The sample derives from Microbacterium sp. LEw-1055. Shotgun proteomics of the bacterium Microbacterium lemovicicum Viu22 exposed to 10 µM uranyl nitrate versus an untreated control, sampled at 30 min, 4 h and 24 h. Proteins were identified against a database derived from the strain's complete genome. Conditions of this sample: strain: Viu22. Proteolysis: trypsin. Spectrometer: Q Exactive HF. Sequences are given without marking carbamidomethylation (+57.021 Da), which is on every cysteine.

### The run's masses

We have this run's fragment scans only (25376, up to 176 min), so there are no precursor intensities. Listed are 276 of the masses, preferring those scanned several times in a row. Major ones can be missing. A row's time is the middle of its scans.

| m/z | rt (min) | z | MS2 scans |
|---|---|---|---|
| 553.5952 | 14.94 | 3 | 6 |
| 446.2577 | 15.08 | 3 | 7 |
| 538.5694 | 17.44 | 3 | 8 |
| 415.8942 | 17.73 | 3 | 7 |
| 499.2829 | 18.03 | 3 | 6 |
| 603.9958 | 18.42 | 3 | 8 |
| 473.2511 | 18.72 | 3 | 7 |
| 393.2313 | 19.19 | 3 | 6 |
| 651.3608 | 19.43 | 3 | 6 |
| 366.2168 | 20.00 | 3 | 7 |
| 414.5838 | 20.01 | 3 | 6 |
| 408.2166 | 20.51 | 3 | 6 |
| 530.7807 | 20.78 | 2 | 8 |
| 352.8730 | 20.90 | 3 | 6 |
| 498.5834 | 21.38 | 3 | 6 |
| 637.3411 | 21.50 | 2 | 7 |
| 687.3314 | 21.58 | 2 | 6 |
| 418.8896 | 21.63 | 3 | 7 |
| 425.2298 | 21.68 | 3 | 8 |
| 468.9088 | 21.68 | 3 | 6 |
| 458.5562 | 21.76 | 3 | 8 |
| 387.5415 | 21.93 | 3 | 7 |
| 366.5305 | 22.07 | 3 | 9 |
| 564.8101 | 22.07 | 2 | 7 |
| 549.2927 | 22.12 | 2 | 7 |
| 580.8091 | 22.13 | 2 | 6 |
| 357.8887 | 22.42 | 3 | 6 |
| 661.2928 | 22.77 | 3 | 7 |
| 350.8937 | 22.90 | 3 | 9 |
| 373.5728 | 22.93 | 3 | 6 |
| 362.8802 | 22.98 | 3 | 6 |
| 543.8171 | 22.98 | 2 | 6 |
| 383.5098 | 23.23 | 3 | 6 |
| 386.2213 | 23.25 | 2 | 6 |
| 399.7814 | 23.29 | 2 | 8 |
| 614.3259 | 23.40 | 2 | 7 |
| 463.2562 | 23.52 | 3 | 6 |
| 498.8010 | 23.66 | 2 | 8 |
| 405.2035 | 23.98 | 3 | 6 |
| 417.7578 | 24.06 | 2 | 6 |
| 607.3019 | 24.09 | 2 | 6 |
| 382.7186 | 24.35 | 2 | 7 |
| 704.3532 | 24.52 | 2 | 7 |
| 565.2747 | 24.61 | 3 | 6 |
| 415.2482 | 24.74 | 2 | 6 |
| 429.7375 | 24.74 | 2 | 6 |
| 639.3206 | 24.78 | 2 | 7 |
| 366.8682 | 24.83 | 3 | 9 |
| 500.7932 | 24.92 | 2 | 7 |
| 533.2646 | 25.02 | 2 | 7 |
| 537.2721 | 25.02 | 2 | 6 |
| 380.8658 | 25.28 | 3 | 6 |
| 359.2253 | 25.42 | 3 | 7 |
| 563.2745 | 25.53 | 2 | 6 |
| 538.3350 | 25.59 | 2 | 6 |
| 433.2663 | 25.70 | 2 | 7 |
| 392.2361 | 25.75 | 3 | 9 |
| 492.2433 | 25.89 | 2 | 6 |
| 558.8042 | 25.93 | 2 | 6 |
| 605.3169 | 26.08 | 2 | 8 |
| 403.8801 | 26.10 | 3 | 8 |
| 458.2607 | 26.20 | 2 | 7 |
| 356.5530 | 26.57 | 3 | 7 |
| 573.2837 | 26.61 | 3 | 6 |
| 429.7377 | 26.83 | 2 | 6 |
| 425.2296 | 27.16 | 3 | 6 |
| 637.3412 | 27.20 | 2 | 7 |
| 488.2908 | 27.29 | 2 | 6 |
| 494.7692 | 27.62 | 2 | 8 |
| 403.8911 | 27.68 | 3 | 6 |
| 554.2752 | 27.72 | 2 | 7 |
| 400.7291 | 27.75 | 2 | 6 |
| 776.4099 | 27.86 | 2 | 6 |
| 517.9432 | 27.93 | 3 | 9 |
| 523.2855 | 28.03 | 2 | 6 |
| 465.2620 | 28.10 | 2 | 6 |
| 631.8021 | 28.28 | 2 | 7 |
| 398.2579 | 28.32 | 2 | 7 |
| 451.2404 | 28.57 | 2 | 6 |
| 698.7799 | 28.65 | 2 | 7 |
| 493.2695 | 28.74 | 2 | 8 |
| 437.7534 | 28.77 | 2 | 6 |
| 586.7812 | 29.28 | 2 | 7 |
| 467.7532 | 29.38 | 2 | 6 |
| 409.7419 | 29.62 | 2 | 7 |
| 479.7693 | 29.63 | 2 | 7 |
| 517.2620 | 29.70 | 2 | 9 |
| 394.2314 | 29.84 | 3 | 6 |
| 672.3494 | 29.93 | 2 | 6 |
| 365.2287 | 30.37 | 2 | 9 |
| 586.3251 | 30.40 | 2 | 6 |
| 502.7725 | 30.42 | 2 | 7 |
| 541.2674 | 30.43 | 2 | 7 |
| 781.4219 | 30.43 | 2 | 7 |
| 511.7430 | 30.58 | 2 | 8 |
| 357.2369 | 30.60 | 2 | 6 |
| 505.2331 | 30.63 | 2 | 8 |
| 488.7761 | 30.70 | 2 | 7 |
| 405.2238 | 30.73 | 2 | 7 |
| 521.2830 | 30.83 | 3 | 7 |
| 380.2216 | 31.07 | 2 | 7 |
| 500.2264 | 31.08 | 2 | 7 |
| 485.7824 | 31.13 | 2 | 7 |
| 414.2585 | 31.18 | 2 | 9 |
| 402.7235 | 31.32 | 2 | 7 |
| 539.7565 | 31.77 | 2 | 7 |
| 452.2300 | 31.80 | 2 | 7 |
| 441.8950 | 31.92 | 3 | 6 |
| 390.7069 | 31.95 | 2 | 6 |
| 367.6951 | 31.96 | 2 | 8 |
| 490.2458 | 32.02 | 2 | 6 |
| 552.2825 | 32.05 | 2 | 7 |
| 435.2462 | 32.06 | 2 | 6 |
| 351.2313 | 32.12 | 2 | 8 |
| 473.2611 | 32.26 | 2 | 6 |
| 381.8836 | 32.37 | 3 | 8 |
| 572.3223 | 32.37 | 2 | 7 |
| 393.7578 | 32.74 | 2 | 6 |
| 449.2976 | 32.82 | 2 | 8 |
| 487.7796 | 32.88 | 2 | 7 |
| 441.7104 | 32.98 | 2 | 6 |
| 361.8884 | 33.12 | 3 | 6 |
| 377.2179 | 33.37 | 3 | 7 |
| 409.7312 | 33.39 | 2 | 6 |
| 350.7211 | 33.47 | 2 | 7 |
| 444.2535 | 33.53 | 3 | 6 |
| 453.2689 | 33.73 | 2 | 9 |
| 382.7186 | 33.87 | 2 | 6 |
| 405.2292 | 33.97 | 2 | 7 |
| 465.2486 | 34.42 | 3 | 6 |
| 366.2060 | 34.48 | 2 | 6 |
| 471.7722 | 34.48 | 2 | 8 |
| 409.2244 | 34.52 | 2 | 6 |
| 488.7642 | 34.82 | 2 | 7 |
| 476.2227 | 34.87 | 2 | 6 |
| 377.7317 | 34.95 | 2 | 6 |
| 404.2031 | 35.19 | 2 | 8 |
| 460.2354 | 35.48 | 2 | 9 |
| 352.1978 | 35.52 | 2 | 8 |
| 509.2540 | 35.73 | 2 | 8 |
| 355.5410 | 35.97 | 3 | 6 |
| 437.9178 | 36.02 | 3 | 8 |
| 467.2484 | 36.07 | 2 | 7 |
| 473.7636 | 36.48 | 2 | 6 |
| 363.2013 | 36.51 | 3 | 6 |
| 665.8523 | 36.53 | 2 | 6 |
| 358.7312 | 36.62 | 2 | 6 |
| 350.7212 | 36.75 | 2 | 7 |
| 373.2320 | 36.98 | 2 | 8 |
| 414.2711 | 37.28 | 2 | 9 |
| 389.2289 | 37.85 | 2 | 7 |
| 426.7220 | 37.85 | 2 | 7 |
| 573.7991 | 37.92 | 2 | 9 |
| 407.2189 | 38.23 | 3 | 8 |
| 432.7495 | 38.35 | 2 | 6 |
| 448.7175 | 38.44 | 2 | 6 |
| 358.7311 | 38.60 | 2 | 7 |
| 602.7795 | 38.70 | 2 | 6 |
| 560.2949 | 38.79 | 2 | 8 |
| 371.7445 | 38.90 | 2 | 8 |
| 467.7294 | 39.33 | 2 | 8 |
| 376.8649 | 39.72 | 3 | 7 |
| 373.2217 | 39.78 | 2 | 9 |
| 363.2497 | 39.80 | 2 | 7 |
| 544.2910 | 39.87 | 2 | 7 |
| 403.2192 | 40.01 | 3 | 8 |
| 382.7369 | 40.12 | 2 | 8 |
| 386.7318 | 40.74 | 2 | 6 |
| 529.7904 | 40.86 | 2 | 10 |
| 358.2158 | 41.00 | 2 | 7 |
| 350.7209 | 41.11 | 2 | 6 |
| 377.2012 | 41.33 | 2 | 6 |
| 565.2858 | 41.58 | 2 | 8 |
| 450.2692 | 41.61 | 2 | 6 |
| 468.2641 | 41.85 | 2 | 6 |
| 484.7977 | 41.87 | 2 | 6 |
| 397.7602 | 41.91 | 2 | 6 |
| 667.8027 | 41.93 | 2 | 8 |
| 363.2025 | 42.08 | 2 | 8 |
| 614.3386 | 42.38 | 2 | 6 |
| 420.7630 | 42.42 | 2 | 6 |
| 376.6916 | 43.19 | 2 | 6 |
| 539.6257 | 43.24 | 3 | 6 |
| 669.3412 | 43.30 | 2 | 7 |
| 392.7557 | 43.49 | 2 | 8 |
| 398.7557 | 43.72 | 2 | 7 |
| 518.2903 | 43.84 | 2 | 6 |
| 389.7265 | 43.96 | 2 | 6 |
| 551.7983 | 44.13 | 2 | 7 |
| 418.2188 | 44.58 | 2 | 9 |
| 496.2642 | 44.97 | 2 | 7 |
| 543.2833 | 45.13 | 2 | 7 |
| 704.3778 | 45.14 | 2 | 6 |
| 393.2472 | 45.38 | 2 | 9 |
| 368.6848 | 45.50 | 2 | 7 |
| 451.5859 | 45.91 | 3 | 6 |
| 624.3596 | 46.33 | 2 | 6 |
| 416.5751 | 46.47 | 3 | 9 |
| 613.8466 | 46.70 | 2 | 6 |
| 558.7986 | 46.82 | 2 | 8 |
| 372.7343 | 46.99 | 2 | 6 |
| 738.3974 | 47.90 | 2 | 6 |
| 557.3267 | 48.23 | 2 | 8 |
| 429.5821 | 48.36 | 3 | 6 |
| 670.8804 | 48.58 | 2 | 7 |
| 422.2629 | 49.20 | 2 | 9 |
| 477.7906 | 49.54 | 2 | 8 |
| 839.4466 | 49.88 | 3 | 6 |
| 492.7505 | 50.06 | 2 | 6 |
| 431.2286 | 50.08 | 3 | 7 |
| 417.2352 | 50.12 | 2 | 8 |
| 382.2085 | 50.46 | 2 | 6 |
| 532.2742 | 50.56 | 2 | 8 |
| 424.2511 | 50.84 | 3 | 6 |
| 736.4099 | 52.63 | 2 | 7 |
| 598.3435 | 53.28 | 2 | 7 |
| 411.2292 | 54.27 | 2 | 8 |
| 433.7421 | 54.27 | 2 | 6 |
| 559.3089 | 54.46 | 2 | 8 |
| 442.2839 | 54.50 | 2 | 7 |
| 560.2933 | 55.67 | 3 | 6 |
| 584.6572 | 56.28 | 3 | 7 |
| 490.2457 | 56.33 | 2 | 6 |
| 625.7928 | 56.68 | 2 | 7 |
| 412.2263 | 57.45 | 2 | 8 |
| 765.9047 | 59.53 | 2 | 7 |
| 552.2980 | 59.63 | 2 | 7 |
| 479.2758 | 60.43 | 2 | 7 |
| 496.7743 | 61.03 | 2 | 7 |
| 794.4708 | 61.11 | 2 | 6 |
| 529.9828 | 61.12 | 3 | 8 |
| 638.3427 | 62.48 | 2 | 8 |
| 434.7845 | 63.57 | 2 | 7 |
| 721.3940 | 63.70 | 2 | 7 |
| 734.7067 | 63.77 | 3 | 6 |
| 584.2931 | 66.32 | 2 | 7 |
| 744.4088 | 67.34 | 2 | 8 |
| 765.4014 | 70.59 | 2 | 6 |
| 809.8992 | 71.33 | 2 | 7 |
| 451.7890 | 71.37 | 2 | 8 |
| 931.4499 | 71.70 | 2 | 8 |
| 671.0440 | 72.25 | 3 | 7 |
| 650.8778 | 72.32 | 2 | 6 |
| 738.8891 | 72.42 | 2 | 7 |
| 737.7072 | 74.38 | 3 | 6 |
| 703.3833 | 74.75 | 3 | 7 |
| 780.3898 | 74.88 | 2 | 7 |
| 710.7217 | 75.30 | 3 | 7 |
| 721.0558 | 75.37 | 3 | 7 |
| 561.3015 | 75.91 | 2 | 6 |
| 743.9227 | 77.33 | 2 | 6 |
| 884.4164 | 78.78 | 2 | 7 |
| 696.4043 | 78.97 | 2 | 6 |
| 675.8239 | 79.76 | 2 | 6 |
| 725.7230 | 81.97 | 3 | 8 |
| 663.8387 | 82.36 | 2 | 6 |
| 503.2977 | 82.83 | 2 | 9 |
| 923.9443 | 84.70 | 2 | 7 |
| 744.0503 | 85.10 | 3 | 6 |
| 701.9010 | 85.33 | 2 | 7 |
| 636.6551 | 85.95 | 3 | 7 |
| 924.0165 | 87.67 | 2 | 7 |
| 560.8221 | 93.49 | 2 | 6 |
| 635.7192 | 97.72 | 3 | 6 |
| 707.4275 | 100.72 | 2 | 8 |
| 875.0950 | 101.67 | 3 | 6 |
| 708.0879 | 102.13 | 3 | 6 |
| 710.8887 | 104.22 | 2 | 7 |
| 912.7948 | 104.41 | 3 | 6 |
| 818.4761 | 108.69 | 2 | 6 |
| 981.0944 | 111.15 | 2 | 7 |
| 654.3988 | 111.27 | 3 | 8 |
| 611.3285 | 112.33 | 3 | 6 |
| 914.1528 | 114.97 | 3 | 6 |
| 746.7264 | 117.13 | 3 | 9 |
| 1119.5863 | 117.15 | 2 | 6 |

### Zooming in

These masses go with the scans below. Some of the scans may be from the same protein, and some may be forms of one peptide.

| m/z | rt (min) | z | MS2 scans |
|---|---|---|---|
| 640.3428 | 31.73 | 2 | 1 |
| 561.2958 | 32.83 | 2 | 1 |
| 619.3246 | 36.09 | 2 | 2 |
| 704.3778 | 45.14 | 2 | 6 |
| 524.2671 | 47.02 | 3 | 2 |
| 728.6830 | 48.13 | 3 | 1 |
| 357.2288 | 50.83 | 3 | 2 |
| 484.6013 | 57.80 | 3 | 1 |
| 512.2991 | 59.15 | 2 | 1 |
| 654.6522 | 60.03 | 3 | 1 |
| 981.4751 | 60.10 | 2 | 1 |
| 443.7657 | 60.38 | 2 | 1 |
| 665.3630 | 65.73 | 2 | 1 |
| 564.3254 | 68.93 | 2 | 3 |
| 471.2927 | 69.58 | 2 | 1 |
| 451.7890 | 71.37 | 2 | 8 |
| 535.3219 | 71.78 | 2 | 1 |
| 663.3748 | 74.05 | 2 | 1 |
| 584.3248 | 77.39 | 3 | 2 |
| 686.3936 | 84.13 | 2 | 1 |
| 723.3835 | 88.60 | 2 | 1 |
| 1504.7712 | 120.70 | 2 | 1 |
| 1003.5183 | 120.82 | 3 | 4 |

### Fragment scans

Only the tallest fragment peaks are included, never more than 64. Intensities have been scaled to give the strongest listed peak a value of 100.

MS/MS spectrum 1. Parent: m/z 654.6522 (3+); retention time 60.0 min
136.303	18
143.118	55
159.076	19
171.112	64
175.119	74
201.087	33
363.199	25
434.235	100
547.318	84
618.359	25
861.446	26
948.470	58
Peptide call: VADTVAEADAASDQALASTR (0.90)
Fragment annotation:
a2 143.118
internal AS 159.076
b2 171.112
y1 175.119
internal AE 201.087
y3 363.199
y4 434.235
y5 547.318
y6 618.359
y8 861.446
y9 948.470

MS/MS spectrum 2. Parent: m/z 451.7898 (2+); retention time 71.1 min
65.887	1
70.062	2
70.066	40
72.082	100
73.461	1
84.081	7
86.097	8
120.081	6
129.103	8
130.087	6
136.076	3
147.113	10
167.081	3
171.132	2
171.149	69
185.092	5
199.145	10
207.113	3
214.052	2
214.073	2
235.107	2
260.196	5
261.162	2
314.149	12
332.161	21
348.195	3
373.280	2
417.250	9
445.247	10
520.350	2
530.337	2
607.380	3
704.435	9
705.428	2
Peptide call: VVPSFLLK (0.99)
Fragment annotation:
Imm-P 70.066
Imm-V 72.082
Imm-K-NH3 84.081
Imm-L/I 86.097
Imm-F 120.081
y1-H2O 129.103
y1-NH3 130.087
y1 147.113
internal PS-H2O 167.081
a2 171.149
internal PS 185.092
b2 199.145
internal SF-CO 207.113
internal SF 235.107
y2 260.196
internal FL 261.162
internal PSF-H2O 314.149
internal PSF 332.161
internal SFL 348.195
y3 373.280
internal PSFL 445.247
y4 520.350
y5 607.380
y6 704.435

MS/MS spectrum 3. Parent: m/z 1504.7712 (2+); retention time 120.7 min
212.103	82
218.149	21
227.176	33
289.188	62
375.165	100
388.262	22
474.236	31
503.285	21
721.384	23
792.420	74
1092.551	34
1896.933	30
Peptide call: ILLDPNYVNAGFGDVQSINSVAFADVAAK (0.90)
Fragment annotation:
internal PN 212.103
y2 218.149
b2 227.176
y3 289.188
internal PNY 375.165
y4 388.262
internal PNYV 474.236
y5 503.285
y7 721.384
y8 792.420
y11 1092.551

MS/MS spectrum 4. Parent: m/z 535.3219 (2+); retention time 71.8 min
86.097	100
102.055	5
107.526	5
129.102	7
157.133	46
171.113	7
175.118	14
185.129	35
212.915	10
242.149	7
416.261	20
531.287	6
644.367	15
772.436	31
Peptide call: ALLGAIDAVAR (0.99)
Fragment annotation:
Imm-L/I 86.097
a2 157.133
internal LG 171.113
y1 175.118
b2 185.129
internal LGA 242.149
y4 416.261
y5 531.287
y6 644.367
y8 772.436

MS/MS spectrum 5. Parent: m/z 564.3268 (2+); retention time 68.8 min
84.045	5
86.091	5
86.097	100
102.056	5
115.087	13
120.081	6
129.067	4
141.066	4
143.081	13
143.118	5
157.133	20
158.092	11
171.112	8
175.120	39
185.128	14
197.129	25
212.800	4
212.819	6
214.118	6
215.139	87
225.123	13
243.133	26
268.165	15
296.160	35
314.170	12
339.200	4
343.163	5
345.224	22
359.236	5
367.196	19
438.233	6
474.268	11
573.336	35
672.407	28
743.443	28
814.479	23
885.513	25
Peptide call: ELAAAVVEGLR (0.99)
Protein: MinD/ParA family protein (DC432_02575, A0A2T7WYK9, Microbacterium testaceum)
Fragment annotation:
Imm-E-H2O 84.045
Imm-L/I 86.097
a1 102.056
internal AA-CO 115.087
internal AA 143.081
internal AV-CO 143.118
internal LA-CO 157.133
y1-NH3 158.092
internal AV 171.112
y1 175.120
internal LA 185.128
internal AAA 214.118
a2 215.139
b2-H2O 225.123
b2 243.133
b3-H2O 296.160
b3 314.170
y3 345.224
b4-H2O 367.196
b5-H2O 438.233
y4 474.268
y5 573.336
y6 672.407
y7 743.443
y8 814.479
y9 885.513

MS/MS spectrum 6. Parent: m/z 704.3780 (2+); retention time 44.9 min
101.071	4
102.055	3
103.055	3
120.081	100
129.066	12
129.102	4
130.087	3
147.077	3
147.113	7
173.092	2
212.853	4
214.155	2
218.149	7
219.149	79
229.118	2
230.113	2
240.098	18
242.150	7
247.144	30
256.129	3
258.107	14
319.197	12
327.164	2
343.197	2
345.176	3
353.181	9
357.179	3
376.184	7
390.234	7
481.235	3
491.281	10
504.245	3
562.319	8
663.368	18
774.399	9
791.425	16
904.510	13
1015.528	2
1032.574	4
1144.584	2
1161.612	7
Peptide call: FVEQLQTATATAK (0.99)
Fragment annotation:
Imm-Q 101.071
Imm-E 102.055
Imm-F 120.081
y1-H2O 129.102
y1-NH3 130.087
y1 147.113
internal TA 173.092
internal QL-CO 214.155
y2 218.149
a2 219.149
internal VE 229.118
internal QT 230.113
internal EQ-H2O 240.098
internal QL 242.150
b2 247.144
internal EQ 258.107
y3 319.197
internal LQT 343.197
internal TATA 345.176
internal VEQ 357.179
b3 376.184
y4 390.234
y5 491.281
b4 504.245
y6 562.319
y7 663.368
y8-NH3 774.399
y8 791.425
y9 904.510
y10 1032.574
y11-NH3 1144.584
y11 1161.612

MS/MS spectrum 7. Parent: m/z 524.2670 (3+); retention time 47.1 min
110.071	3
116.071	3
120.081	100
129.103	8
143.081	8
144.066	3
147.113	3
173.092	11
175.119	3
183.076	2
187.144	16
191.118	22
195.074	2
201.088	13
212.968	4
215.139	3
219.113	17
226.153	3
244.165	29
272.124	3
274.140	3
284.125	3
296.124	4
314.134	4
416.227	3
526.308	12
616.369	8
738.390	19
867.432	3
Peptide call: FAAEATIEPDHITR (0.90)
Fragment annotation:
Imm-H 110.071
Imm-F 120.081
internal AA 143.081
internal AT 173.092
y1 175.119
internal AE-H2O 183.076
internal TI-CO 187.144
a2 191.118
internal AE 201.088
internal TI 215.139
b2 219.113
internal AAE 272.124
y4 526.308
y6 738.390
y7 867.432

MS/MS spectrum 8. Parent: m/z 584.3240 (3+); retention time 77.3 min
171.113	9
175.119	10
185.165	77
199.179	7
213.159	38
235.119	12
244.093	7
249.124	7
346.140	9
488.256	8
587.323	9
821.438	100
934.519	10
Peptide call: VLIGADTFLPHVNGAAR (0.90)
Protein: D-inositol 3-phosphate glycosyltransferase (RSA3_09430, A0A147F776, Microbacterium testaceum)
Fragment annotation:
internal IG 171.113
y1 175.119
a2 185.165
b2 213.159
internal PH 235.119
internal GAD 244.093
internal TF 249.124
y5 488.256
y6 587.323
y8 821.438
y9 934.519

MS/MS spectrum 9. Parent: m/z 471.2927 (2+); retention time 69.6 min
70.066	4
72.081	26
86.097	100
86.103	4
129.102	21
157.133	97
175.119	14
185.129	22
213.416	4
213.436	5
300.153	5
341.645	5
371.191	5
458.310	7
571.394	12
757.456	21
Peptide call: AIADLAVLR (0.75); else ALADLAVLR (0.20)
These differ only by I and L, which have the same mass.
Protein: ATP-dependent Clp protease ATP-binding subunit ClpX (clpX, A0A4Y3QR04, Microbacterium testaceum)
Fragment annotation for the first candidate:
Imm-V 72.081
Imm-L/I 86.097
a2 157.133
y1 175.119
b2 185.129
b4 371.191
y4 458.310
y5 571.394
y7 757.456

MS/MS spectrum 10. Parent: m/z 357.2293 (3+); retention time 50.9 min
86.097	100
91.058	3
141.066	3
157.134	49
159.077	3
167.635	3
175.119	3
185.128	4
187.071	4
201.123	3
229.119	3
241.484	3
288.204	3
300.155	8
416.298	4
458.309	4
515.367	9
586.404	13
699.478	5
Peptide call: AIADLAVLRK (0.99)
Protein: ATP-dependent Clp protease ATP-binding subunit ClpX (clpX, A0A4Y3QR04, Microbacterium testaceum)
Fragment annotation:
Imm-L/I 86.097
a2 157.134
internal AD-CO 159.077
b2 185.128
internal AD 187.071
internal DL-CO 201.123
internal DL 229.119
internal IAD 300.155
y3 416.298
y4 515.367
y5 586.404
y6 699.478

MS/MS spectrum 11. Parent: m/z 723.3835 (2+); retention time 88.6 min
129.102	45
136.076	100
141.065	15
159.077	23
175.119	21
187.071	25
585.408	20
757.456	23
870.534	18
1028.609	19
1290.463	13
Peptide call: GESGSGTLGDILALR (0.90)
Fragment annotation:
a2 159.077
y1 175.119
b2 187.071
y5 585.408
y7 757.456
y8 870.534
y10 1028.609

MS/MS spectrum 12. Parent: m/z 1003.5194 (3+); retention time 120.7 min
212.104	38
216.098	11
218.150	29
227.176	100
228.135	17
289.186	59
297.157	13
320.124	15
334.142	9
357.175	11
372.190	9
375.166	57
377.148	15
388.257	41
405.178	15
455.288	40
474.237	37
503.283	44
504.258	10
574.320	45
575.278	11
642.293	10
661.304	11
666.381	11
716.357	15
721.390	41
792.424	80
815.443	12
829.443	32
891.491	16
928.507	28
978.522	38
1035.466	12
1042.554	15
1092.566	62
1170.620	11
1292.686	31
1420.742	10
Same neutral mass as scan 3, in a different charge state and at about the same time. Shared peaks include scan 3's b2, y2, y3, y4, y5, y7, y8 and y11.
Peptide call: ILLDPNYVNAGFGDVQSINSVAFADVAAK (0.99)
Fragment annotation:
internal PN 212.104
internal QS 216.098
y2 218.150
b2 227.176
internal VQ 228.135
y3 289.186
internal FGD 320.124
internal FAD 334.142
internal ADVA 357.175
internal NSVA 372.190
internal PNY 375.166
internal GFGD 377.148
y4 388.257
internal AFAD 405.178
b4 455.288
internal PNYV 474.237
y5 503.283
y6 574.320
b6 666.381
y7 721.390
y8 792.424
b7 829.443
y9 891.491
b8 928.507
y10 978.522
b9 1042.554
y11 1092.566
b11 1170.620
y13 1292.686
y14 1420.742

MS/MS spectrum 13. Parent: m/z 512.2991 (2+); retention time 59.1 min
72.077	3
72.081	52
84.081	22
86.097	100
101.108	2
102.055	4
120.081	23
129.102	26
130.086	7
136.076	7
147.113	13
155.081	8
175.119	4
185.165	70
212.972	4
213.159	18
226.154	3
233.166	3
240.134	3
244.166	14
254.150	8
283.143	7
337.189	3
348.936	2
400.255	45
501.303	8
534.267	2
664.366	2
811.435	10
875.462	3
Peptide call: VIFYTPGVK (0.99)
Protein: Trehalose synthase (MTE01_29920, A0A4Y3QQP8, Microbacterium testaceum)
Fragment annotation:
Imm-V 72.081
Imm-K-NH3 84.081
Imm-L/I 86.097
Imm-K 101.108
Imm-F 120.081
y1-H2O 129.102
y1-NH3 130.086
Imm-Y 136.076
y1 147.113
internal PG 155.081
a2 185.165
b2 213.159
internal PGV 254.150
y4 400.255
y5 501.303
y6 664.366
y7 811.435

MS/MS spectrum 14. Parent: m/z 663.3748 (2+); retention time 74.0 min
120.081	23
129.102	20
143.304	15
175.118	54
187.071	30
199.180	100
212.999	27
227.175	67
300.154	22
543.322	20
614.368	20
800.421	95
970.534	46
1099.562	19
Peptide call: LLEGLGEAASPLR (0.99)
Fragment annotation:
y1 175.118
internal EG 187.071
a2 199.180
b2 227.175
internal LEG 300.154
y5 543.322
y6 614.368
y8 800.421
y10 970.534
y11 1099.562

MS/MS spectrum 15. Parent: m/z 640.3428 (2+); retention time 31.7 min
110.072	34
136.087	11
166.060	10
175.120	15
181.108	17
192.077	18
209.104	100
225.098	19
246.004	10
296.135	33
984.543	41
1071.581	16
Peptide call: AHSPEGLAQTLR (0.90)
Fragment annotation:
Imm-H 110.072
y1 175.120
a2 181.108
b2 209.104
internal HS 225.098
b3 296.135
y9 984.543
y10 1071.581

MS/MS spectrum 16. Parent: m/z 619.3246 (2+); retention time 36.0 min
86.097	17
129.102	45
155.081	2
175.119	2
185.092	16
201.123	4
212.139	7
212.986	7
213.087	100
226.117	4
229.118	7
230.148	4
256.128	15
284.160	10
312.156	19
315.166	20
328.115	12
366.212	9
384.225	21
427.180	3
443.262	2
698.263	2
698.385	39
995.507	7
Peptide call: IDPDVPGTKPQA (0.90)
Fragment annotation:
Imm-L/I 86.097
a2 201.123
b2 229.118
internal PGT 256.128
internal PDV 312.156
y3 315.166
internal DPD 328.115
internal PGTK 384.225
internal DPDV 427.180
y4 443.262
y7 698.385

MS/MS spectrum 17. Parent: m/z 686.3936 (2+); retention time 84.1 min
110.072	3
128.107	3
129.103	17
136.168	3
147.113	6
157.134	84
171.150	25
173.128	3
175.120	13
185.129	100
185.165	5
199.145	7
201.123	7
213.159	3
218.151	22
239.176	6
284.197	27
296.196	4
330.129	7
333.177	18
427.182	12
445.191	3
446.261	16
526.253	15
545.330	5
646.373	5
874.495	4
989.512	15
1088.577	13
Peptide call: ALVVDDLTVIDAK (0.99)
Fragment annotation:
y1-H2O 129.103
y1 147.113
a2 157.134
internal VV-CO 171.150
b2 185.129
internal LV-CO 185.165
internal VV 199.145
y2-NH3 201.123
internal LV 213.159
y2 218.151
b3 284.197
internal VDD 330.129
y3 333.177
internal DDLT 445.191
y4 446.261
y5 545.330
y6 646.373
y8 874.495
y9 989.512
y10 1088.577

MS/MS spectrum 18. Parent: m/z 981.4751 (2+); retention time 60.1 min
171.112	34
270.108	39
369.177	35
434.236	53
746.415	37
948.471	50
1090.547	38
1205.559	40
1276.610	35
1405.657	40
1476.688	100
The same neutral mass as scan 1, at another charge and at about the same time. The peaks in common include that scan's b2, y4 and y9.
Peptide call: VADTVAEADAASDQALASTR (0.90)
Fragment annotation:
b2 171.112
b4-H2O 369.177
y4 434.236
y7 746.415
y9 948.471
y11 1090.547
y13 1276.610
y14 1405.657
y15 1476.688

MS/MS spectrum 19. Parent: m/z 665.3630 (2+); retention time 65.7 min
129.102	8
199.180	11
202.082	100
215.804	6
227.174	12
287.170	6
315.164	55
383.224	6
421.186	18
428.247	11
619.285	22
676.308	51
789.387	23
Peptide call: SNILLIGPTGCGK (0.75); else SNILLLGPTGCGK (0.20)
These differ only by I and L, which have the same mass.
Protein: ATP-dependent Clp protease ATP-binding subunit ClpX (clpX, A0A4Y3QR04, Microbacterium testaceum)
Fragment annotation for the first candidate:
y1-H2O 129.102
internal IL-CO 199.180
b2 202.082
internal IL 227.174
a3 287.170
b3 315.164
y4 421.186
b4 428.247
y6 619.285
y7 676.308
y8 789.387

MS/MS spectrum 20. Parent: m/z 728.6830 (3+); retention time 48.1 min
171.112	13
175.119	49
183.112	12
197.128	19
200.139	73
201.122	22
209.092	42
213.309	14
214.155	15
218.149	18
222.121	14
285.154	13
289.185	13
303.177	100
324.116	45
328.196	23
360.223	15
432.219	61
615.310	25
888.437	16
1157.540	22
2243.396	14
Peptide call: AKQLGYDNFDRDLTDEQR (0.90)
Fragment annotation:
internal LG 171.112
y1 175.119
b2-NH3 183.112
b2 200.139
y2 303.177
b3 328.196
y3 432.219

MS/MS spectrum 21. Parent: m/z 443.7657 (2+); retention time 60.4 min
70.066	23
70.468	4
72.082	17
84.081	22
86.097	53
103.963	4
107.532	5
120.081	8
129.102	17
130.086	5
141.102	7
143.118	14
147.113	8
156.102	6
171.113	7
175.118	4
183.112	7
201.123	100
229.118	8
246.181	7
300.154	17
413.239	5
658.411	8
Peptide call: DIAVELVK (0.98)
Protein: Transcription-repair-coupling factor (mfd, A0A4Y3QJ54, Microbacterium testaceum)
Fragment annotation:
Imm-V 72.082
Imm-K-NH3 84.081
Imm-L/I 86.097
y1-H2O 129.102
y1-NH3 130.086
internal AV-CO 143.118
y1 147.113
internal AV 171.113
a2 201.123
b2 229.118
y2 246.181
b3 300.154
internal IAVE 413.239
y6 658.411

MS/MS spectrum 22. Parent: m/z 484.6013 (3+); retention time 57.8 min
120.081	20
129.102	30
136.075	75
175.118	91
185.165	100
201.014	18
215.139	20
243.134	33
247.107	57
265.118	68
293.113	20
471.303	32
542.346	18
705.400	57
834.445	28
Peptide call: EYLVIEYAPAKR (0.75); else EYLVLEYAPAKR (0.20)
These differ only by I and L, which have the same mass.
Protein: Transcription-repair-coupling factor (mfd, A0A4Y3QJ54, Microbacterium testaceum)
Fragment annotation for the first candidate:
Imm-Y 136.075
y1 175.118
internal IE-CO 215.139
internal IE 243.134
a2 265.118
b2 293.113
y4 471.303
y5 542.346
y6 705.400
y7 834.445

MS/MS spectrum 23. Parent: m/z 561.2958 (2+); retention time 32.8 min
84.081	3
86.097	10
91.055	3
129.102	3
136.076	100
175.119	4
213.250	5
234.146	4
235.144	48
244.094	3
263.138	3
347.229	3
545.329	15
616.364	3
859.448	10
Peptide call: YVGGEAPTLSK (0.99)
Protein: Transcription-repair-coupling factor (mfd, A0A4Y3QJ54, Microbacterium testaceum)
Fragment annotation:
Imm-K-NH3 84.081
Imm-L/I 86.097
y1-H2O 129.102
Imm-Y 136.076
y2 234.146
a2 235.144
internal GGE 244.094
b2 263.138
y3 347.229
y5 545.329
y6 616.364
y9 859.448

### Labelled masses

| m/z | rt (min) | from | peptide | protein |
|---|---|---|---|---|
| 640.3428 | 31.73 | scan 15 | AHSPEGLAQTLR | - |
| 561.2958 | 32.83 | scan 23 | YVGGEAPTLSK | mfd |
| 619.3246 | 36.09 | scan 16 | IDPDVPGTKPQA | - |
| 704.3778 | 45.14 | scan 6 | FVEQLQTATATAK | - |
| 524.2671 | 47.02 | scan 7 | FAAEATIEPDHITR | - |
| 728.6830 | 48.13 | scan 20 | AKQLGYDNFDRDLTDEQR | - |
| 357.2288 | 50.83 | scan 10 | AIADLAVLRK | clpX |
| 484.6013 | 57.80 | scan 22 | EYLVIEYAPAKR (I or L uncertain) | mfd |
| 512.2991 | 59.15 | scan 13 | VIFYTPGVK | Trehalose synthase (A0A4Y3QQP8) |
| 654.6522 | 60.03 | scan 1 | VADTVAEADAASDQALASTR | - |
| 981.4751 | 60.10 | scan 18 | VADTVAEADAASDQALASTR | - |
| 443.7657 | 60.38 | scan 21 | DIAVELVK | mfd |
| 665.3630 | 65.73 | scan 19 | SNILLIGPTGCGK (I or L uncertain) | clpX |
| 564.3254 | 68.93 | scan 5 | ELAAAVVEGLR | MinD/ParA family protein (A0A2T7WYK9) |
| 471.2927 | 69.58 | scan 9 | AIADLAVLR (I or L uncertain) | clpX |
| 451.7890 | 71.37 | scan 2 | VVPSFLLK | - |
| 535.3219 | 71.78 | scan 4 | ALLGAIDAVAR | - |
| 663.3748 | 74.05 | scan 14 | LLEGLGEAASPLR | - |
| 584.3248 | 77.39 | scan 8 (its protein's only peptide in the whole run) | VLIGADTFLPHVNGAAR | D-inositol 3-phosphate glycosyltransferase (A0A147F776) (rests on one peptide) |
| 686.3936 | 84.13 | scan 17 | ALVVDDLTVIDAK | - |
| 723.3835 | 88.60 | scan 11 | GESGSGTLGDILALR | - |
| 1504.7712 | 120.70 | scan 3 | ILLDPNYVNAGFGDVQSINSVAFADVAAK | - |
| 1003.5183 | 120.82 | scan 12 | ILLDPNYVNAGFGDVQSINSVAFADVAAK | - |

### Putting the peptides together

- Scans 9, 10 and 19: 3 peptides of ATP-dependent Clp protease ATP-binding subunit ClpX (clpX, A0A4Y3QR04, Microbacterium testaceum). These scans cover residues 119-131 and 359-368 of its 422 residues.
- Scans 21, 22 and 23: 3 peptides of Transcription-repair-coupling factor (mfd, A0A4Y3QJ54, Microbacterium testaceum). These scans cover residues 545-556, 576-586 and 605-612 of its 1195 residues.